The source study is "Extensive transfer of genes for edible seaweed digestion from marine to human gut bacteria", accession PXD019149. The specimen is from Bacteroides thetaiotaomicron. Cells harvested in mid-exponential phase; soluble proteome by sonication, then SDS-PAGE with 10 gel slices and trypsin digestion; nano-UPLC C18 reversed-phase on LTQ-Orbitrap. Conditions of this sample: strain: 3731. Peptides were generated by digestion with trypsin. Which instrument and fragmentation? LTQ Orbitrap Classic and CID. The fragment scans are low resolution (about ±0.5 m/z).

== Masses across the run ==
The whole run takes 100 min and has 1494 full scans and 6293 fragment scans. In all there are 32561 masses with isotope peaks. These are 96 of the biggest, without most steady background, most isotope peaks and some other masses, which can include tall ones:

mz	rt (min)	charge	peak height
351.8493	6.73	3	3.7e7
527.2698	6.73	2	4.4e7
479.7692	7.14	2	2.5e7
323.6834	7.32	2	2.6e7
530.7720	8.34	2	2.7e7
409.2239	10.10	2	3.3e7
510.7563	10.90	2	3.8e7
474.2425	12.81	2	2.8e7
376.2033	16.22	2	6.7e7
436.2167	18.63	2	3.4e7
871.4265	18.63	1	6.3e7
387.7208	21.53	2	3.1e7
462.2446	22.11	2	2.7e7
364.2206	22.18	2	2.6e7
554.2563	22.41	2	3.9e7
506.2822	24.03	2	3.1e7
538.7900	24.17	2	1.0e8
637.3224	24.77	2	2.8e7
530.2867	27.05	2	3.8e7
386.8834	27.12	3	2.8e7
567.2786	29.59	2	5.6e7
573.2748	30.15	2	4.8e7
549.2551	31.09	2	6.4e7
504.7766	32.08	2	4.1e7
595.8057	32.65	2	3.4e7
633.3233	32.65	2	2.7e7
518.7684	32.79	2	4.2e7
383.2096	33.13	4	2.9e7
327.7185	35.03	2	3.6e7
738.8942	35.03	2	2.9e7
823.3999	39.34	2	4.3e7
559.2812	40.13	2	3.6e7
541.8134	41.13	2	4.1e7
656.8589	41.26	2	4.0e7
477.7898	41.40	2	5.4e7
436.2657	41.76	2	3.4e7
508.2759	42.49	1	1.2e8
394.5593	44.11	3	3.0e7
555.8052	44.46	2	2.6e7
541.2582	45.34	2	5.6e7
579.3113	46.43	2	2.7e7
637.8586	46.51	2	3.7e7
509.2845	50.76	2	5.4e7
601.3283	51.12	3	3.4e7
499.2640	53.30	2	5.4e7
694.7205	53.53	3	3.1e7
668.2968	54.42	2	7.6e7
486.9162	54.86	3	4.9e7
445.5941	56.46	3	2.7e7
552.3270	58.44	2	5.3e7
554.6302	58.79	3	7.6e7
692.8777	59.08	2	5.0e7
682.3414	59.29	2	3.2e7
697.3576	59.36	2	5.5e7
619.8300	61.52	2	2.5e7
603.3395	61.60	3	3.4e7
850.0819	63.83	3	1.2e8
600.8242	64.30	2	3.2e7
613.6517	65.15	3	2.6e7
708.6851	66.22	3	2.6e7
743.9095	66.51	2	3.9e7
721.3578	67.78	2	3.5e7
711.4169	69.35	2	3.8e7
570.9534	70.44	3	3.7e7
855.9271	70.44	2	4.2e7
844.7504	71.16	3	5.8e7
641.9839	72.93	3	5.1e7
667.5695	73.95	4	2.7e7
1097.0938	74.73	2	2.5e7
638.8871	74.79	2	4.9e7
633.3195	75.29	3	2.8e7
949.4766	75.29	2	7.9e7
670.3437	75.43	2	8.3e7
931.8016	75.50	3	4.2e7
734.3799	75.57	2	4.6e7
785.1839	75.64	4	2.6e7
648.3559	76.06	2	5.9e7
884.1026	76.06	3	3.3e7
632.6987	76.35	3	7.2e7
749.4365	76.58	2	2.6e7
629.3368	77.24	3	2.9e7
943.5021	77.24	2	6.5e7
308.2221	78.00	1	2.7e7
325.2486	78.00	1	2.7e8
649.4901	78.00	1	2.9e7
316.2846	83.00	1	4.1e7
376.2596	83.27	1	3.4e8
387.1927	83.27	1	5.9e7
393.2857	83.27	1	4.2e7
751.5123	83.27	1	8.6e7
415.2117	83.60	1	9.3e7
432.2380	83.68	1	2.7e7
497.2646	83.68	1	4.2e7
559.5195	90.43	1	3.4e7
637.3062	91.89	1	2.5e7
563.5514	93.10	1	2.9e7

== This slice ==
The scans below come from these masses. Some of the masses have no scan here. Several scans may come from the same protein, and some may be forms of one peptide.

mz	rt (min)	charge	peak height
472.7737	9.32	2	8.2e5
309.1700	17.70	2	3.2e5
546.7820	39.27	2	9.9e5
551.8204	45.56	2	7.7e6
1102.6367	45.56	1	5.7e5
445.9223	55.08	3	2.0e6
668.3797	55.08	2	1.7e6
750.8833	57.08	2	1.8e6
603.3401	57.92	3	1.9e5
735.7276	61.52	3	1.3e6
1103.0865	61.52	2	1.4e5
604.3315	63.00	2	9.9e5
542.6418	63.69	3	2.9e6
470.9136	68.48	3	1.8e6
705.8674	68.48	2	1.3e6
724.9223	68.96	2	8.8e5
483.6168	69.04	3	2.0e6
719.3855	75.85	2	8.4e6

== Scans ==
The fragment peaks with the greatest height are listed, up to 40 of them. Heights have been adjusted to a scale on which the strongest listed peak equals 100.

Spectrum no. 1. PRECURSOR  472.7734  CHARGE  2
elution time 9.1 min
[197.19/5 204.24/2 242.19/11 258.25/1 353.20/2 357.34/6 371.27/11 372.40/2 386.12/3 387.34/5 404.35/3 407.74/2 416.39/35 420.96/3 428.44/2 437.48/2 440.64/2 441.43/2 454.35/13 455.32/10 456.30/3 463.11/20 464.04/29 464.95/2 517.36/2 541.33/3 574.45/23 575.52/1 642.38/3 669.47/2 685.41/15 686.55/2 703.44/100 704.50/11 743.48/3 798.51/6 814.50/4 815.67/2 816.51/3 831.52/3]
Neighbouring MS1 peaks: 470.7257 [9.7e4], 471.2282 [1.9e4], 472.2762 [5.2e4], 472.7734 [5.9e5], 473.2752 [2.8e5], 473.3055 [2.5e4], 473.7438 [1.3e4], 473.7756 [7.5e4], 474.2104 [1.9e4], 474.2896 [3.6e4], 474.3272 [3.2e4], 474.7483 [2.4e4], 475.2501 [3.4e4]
Candidates, best first:
#1 IKEGIQEK (0.99)
From: Ribosomal silencing factor RsfS (ybeB, A0A174M4D5)
Peak identities: b2 242.19, b3 371.27, b3 13C 372.40, y3-NH3 387.34, y3 404.35, y7 2+ 416.39, b4 428.44, parent-H2O 2+ 464.04, b5 541.33, y5 574.45, y5 13C 575.52, b6 669.47, y6-H2O 685.41, y6-H2O 13C 686.55, y6 703.44, y6 13C 704.50, b7 798.51, y7-NH3 814.50, y7-NH3 13C 815.67, y7 831.52

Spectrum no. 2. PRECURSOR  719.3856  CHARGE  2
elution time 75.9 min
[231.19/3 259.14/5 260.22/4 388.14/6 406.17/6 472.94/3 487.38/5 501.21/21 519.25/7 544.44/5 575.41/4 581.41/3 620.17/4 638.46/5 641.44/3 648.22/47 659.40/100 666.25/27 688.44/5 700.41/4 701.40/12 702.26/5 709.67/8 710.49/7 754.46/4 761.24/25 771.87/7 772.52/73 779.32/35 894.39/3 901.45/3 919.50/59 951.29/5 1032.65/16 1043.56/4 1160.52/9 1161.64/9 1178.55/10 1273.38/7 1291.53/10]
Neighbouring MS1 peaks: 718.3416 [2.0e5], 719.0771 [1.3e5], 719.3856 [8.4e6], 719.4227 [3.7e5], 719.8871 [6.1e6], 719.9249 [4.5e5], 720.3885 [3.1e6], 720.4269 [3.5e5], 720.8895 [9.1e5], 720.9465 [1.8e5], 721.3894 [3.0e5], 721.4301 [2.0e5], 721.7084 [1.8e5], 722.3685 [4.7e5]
Candidates, best first:
#1 EFELFIN[+0.9840]GNILK (0.99)
From: Calycin-like domain-containing protein (PO127_16420, A0AAP3SH00)
Peak identities: b2-H2O 259.14, y2 260.22, b3-H2O 388.14, b3 406.17, y4 487.38, b4-H2O 501.21, b4 519.25, y5 544.44, y10 2+ 581.41, a5 638.46, y6-H2O 641.44, b5-H2O 648.22, y6 659.40, b5 666.25, y7-H2O 754.46, y7 772.52, b6 779.32, b7 894.39, y8-H2O 901.45, y8 919.50, y9 1032.65, b10-H2O 1160.52, y10 1161.64, b10 1178.55, b11 1291.53

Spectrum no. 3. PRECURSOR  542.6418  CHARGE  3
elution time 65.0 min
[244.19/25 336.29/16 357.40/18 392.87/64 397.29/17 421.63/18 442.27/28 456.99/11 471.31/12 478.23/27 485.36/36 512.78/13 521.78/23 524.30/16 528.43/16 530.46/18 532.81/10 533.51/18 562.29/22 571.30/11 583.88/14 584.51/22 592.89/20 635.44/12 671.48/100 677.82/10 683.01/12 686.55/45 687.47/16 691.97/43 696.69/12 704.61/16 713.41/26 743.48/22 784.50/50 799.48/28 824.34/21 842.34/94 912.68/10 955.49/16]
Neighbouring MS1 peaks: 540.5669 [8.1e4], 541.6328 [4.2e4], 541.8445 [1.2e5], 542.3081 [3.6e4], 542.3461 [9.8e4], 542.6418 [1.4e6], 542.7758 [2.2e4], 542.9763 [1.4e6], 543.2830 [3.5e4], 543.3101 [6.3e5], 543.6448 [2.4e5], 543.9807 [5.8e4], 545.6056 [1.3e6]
Candidates, best first: none found

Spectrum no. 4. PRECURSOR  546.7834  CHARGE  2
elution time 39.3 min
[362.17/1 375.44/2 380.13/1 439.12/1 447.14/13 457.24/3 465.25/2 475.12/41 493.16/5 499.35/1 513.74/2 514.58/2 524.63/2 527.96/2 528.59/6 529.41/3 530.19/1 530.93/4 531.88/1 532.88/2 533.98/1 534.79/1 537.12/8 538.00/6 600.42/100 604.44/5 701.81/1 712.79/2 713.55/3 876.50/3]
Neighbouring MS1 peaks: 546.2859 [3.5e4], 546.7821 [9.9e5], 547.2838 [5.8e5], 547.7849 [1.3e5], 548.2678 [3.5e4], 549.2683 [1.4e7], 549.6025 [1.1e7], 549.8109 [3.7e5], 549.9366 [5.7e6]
Candidates, best first:
#1 ESYIPEVQK (0.90)
From: DUF4286 family protein (DW780_21740, A0A0P0EY12)
Peak identities: b4-H2O 475.12, b4 493.16, y5 600.42, y6 713.55, y7 876.50

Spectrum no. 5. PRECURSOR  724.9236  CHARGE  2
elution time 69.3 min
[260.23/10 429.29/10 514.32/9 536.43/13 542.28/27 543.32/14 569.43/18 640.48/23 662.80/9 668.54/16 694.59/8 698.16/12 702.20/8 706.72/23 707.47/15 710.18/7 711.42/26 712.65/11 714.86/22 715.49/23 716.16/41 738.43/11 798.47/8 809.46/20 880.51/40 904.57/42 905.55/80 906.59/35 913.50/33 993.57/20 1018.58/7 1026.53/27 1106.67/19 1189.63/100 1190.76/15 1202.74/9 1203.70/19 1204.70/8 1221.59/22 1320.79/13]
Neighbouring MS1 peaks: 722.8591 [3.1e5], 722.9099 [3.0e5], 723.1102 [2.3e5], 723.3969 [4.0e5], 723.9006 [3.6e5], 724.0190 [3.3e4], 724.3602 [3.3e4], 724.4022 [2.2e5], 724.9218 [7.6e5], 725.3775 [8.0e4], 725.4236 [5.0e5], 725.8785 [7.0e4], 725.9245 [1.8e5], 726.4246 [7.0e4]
Candidates, best first:
#1 KVDLLAASDLYKL (0.99)
From: ACT domain-containing protein (BatF92_24990, A0A0N7IA16)
Peak identities: y2 260.23, y4 536.43, b5 569.43, b6 640.48, b7-NH3 694.59, b7 711.42, parent-H2O 2+ 716.16, y6 738.43, b8 798.47, y7 809.46, y8 880.51, b9 913.50, y9 993.57, b10 1026.53, y10 1106.67, b11 1189.63, b11 13C 1190.76, y11-H2O 1203.70, y11 1221.59, y12 1320.79

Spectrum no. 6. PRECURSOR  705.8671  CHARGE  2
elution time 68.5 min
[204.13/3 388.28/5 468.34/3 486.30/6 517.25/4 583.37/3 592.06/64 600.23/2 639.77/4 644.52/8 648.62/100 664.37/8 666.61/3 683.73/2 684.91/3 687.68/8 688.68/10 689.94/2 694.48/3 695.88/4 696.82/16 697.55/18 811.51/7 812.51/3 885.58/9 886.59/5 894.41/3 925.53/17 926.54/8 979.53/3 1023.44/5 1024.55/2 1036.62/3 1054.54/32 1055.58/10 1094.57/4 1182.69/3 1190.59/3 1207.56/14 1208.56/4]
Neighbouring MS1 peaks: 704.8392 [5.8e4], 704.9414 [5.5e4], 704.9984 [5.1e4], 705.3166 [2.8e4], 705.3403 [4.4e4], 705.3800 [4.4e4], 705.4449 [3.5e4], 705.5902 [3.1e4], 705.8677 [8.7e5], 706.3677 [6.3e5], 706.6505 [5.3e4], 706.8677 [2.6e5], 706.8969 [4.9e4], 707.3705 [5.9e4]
Candidates, best first:
#1 DLKENFFEAIGK (0.99)
From: Flavin reductase family protein (KQP59_22565, A0AA46UA24)
Peak identities: y2 204.13, y4 388.28, b4-H2O 468.34, b4 486.30, y5 517.25, b5-NH3 583.37, y10 2+ 592.06, b5 600.23, y11 2+ 648.62, y6 664.37, parent-H2O 2+ 696.82, y7 811.51, y7 13C 812.51, b7 894.41, y8 925.53, y8 13C 926.54, b8 1023.44, b8 13C 1024.55, y9-H2O 1036.62, y9 1054.54, y9 13C 1055.58, b9 1094.57, y10 1182.69, b10-NH3 1190.59, b10 1207.56, b10 13C 1208.56

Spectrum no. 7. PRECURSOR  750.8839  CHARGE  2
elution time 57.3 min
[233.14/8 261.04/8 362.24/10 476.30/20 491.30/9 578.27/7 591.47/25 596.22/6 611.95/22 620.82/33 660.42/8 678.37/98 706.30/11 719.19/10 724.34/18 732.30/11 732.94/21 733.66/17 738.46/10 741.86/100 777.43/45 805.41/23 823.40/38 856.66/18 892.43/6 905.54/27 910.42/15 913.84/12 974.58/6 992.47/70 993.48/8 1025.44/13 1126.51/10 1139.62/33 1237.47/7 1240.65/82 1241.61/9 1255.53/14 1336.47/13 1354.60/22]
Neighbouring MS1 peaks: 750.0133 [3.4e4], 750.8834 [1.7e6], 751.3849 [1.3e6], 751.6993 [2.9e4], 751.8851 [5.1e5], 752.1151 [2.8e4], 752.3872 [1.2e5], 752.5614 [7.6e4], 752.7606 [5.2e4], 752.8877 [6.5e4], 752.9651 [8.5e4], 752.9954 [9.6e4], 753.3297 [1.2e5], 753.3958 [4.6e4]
Candidates, best first:
#1 FITFSQVSDTEVK (0.99)
From: Calycin-like domain-containing protein (PO127_16420, A0AAP3SH00)
Peak identities: a2 233.14, b2 261.04, b3 362.24, y4 476.30, b4-H2O 491.30, b5-H2O 578.27, y5 591.47, b5 596.22, y11-H2O 2+ 611.95, y11 2+ 620.82, y6-H2O 660.42, y6 678.37, b6-H2O 706.30, b6 724.34, parent-H2O 2+ 741.86, y7 777.43, b7-H2O 805.41, b7 823.40, b8-H2O 892.43, y8 905.54, b8 910.42, y9-H2O 974.58, y9 992.47, y9 13C 993.48, b9 1025.44, b10 1126.51, y10 1139.62, b11-H2O 1237.47, y11 1240.65, y11 13C 1241.61, b11 1255.53, b12 1354.60

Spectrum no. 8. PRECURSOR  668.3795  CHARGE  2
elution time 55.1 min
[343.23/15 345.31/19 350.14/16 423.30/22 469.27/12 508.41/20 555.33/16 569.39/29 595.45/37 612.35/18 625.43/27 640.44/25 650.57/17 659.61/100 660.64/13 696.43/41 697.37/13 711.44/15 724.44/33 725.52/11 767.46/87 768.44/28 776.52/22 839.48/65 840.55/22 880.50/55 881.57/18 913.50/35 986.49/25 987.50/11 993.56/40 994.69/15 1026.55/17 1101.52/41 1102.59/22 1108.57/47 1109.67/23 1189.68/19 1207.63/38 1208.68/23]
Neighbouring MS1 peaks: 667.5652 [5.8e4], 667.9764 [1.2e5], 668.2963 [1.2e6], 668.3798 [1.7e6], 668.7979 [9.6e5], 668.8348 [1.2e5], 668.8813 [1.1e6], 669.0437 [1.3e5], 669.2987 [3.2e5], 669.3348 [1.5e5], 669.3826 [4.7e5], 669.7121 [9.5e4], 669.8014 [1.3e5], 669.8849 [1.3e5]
Against scan 5, this peptide measures about 113.09 Da lighter. Shared peaks include scan 5's b5, b6, b7, b9, b10 and b11. Shifted by that mass: that scan's y4 to 423.30 (y3 here), y6 to 625.43 (y5 here), y7 to 696.43 (y6 here), y8 to 767.46 (y7 here), y9 to 880.50 (y8 here).
Candidates, best first:
#1 KVDLLAASDLYK (0.99)
From: ACT domain-containing protein (BatF92_24990, A0A0N7IA16)
Peak identities: b3 343.23, y3 423.30, b5 569.39, b11 2+ or y11-H2O 2+ 595.45, y5 625.43, b6 640.44, parent-H2O 2+ 659.61, y6 696.43, y6 13C 697.37, b7 711.44, y7 767.46, y7 13C 768.44, y8 880.50, y8 13C 881.57, b9 913.50, y9 993.56, y9 13C 994.69, b10 1026.55, y10 1108.57, y10 13C 1109.67, b11 1189.68, y11 1207.63, y11 13C 1208.68

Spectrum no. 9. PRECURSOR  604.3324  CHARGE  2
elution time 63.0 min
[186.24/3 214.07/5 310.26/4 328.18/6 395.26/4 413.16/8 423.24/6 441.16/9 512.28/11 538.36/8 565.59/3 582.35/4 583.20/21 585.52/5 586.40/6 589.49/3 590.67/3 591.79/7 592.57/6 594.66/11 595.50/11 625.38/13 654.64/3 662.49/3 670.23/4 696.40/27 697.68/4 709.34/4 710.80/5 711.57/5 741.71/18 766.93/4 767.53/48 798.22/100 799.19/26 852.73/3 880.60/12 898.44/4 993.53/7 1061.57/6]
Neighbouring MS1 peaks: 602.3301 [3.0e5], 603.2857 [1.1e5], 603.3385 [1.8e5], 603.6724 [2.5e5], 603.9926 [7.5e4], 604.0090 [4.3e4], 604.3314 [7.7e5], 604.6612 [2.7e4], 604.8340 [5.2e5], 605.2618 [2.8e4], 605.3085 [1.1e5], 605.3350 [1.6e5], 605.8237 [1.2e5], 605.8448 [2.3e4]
Relative to scan 8, this peptide measures about 128.09 Da lighter. Recurring here: scan 8's y5, y6, y7 and y9. Moved by the same mass: that scan's b6 to 512.28 (b5 here), b7 to 583.20 (b6 here), b10 to 898.44 (b9 here), b11 to 1061.57 (b10 here).
Candidates, best first:
#1 VDLLAASDLYK (0.99)
From: ACT domain-containing protein (BatF92_24990, A0A0N7IA16)
Peak identities: b3 328.18, a4 413.16, b4 or y8 2+ 441.16, b5 512.28, y4 538.36, b6 583.20, parent-H2O 2+ 595.50, y5 625.38, b7 670.23, y6 696.40, y7 767.53, y8 or b9-H2O 880.60, b9 898.44, y9 993.53, b10 1061.57

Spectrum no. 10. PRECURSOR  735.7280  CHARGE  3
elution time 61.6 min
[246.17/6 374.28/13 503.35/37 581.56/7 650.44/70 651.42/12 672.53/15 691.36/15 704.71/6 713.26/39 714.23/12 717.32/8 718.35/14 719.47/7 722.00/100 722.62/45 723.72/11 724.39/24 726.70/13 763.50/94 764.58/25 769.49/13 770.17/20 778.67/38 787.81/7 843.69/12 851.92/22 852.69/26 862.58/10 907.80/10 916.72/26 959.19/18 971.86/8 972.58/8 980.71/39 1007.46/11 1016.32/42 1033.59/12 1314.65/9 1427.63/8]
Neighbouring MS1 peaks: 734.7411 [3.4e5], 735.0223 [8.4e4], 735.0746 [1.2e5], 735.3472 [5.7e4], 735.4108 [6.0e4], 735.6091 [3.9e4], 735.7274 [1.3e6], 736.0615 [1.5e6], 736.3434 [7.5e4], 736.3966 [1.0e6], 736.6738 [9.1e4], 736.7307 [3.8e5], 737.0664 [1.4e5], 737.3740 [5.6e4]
Candidates, best first:
#1 ATGLKPVFTEQGNVLFEQAR (0.99)
From: Flavin reductase family protein (KQP59_22565, A0AA46UA24)
Peak identities: y2 246.17, y3 374.28, y4 503.35, y10 2+ 581.56, y5 650.44, y5 13C 651.42, b13 2+ 672.53, b14-H2O 2+ 713.26, b14 2+ 722.00, y6 763.50, y6 13C 764.58, b15-H2O 2+ 769.49, y13 2+ 770.17, b15 2+ 778.67, b16 2+ 851.92, y7 862.58, b17-H2O 2+ 907.80, b17 2+ 916.72, b18-H2O 2+ 971.86, b18 2+ 980.71, b19 2+ 1016.32, y9 1033.59

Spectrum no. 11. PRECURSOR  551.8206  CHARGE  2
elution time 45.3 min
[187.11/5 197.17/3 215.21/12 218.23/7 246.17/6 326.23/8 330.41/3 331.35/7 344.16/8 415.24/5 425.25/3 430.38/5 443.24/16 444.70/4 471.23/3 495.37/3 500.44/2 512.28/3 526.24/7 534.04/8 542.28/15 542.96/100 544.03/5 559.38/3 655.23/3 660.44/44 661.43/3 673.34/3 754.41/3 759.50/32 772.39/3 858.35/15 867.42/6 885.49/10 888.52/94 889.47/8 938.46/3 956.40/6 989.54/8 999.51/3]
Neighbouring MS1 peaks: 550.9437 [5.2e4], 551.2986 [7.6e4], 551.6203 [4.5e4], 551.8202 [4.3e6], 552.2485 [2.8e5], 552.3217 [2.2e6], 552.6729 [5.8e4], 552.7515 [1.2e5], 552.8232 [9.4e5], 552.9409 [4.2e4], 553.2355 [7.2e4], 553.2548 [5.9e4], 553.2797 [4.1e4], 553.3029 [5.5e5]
Candidates, best first:
#1 LTEVTEVLAK (0.99)
From: ACT domain-containing protein (BatF92_24990, A0A0N7IA16)
Peak identities: a2 187.11, b2-H2O 197.17, b2 215.21, y2 218.23, b3-H2O 326.23, y3 331.35, b3 344.16, a4 415.24, b4-H2O 425.25, y4 430.38, b4 443.24, y9 2+ 495.37, b5-H2O 526.24, y5-NH3 542.28, parent-H2O 2+ 542.96, y5 559.38, y6 660.44, y6 13C 661.43, b6 673.34, b7-H2O 754.41, y7 759.50, b7 772.39, b8-H2O 867.42, b8 885.49, y8 888.52, y8 13C 889.47, b9-H2O 938.46, b9 956.40, y9 989.54

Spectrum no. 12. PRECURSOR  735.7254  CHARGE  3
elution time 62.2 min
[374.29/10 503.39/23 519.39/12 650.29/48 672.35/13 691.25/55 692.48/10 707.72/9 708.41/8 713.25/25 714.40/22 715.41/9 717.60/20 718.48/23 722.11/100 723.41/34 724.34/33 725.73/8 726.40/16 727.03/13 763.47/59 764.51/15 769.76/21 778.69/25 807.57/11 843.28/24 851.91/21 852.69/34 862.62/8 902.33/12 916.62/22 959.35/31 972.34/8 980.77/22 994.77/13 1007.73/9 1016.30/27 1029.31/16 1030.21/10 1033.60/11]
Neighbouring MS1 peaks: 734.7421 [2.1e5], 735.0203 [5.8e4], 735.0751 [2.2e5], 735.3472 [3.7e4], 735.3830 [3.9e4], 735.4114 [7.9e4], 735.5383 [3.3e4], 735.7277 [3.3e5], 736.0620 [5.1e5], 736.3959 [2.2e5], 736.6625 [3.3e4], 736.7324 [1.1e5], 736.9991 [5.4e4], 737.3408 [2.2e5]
Same precursor as scan 10. The peaks in common include that scan's b18 2+, b19 2+, y3, y4, y5, y6, y7 and y9.
Candidates, best first:
#1 ATGLKPVFTEQGNVLFEQAR (0.90)
From: Flavin reductase family protein (KQP59_22565, A0AA46UA24)
Peak identities: y3 374.29, y4 503.39, y5 650.29, b13 2+ 672.35, b14 2+ 722.11, y6 763.47, y6 13C 764.51, b15-H2O 2+ or y13 2+ 769.76, b15 2+ 778.69, b16 2+ 851.91, y7 862.62, b17 2+ 916.62, b18 2+ 980.77, b19 2+ 1016.30, y9 1033.60

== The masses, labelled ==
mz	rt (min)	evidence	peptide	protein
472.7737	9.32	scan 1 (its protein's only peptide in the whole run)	IKEGIQEK	ybeB (rests on one peptide)
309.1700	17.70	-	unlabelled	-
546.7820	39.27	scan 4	ESYIPEVQK	DUF4286 family protein (A0A0P0EY12)
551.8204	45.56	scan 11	LTEVTEVLAK	ACT domain-containing protein (A0A0N7IA16)
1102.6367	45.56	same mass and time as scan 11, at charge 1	LTEVTEVLAK	ACT domain-containing protein (A0A0N7IA16)
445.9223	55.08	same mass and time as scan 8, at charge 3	KVDLLAASDLYK	ACT domain-containing protein (A0A0N7IA16)
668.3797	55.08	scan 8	KVDLLAASDLYK	ACT domain-containing protein (A0A0N7IA16)
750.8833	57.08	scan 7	FITFSQVSDTEVK	Calycin-like domain-containing protein (A0AAP3SH00)
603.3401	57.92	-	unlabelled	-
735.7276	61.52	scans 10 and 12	ATGLKPVFTEQGNVLFEQAR	Flavin reductase family protein (A0AA46UA24)
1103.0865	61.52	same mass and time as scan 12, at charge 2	ATGLKPVFTEQGNVLFEQAR	Flavin reductase family protein (A0AA46UA24)
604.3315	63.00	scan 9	VDLLAASDLYK	ACT domain-containing protein (A0A0N7IA16)
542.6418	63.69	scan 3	unlabelled	-
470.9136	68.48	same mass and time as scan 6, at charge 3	DLKENFFEAIGK	Flavin reductase family protein (A0AA46UA24)
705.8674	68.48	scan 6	DLKENFFEAIGK	Flavin reductase family protein (A0AA46UA24)
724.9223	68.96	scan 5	KVDLLAASDLYKL	ACT domain-containing protein (A0A0N7IA16)
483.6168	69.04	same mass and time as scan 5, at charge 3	KVDLLAASDLYKL	ACT domain-containing protein (A0A0N7IA16)
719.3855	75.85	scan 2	EFELFIN[+0.9840]GNILK	Calycin-like domain-containing protein (A0AAP3SH00)

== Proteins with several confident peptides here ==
- Scans 2 and 7: 2 peptides of Calycin-like domain-containing protein (PO127_16420, A0AAP3SH00). These scans cover residues 77-89 and 94-105 of its 187 residues.
- Scans 5, 8, 9 and 11: 4 peptides of ACT domain-containing protein (BatF92_24990, A0A0N7IA16). These scans cover residues 17-26 and 129-141 of its 141 residues.
- Scans 6, 10 and 12: 2 peptides of Flavin reductase family protein (KQP59_22565, A0AA46UA24). These scans cover residues 8-19 and 100-119 of its 169 residues.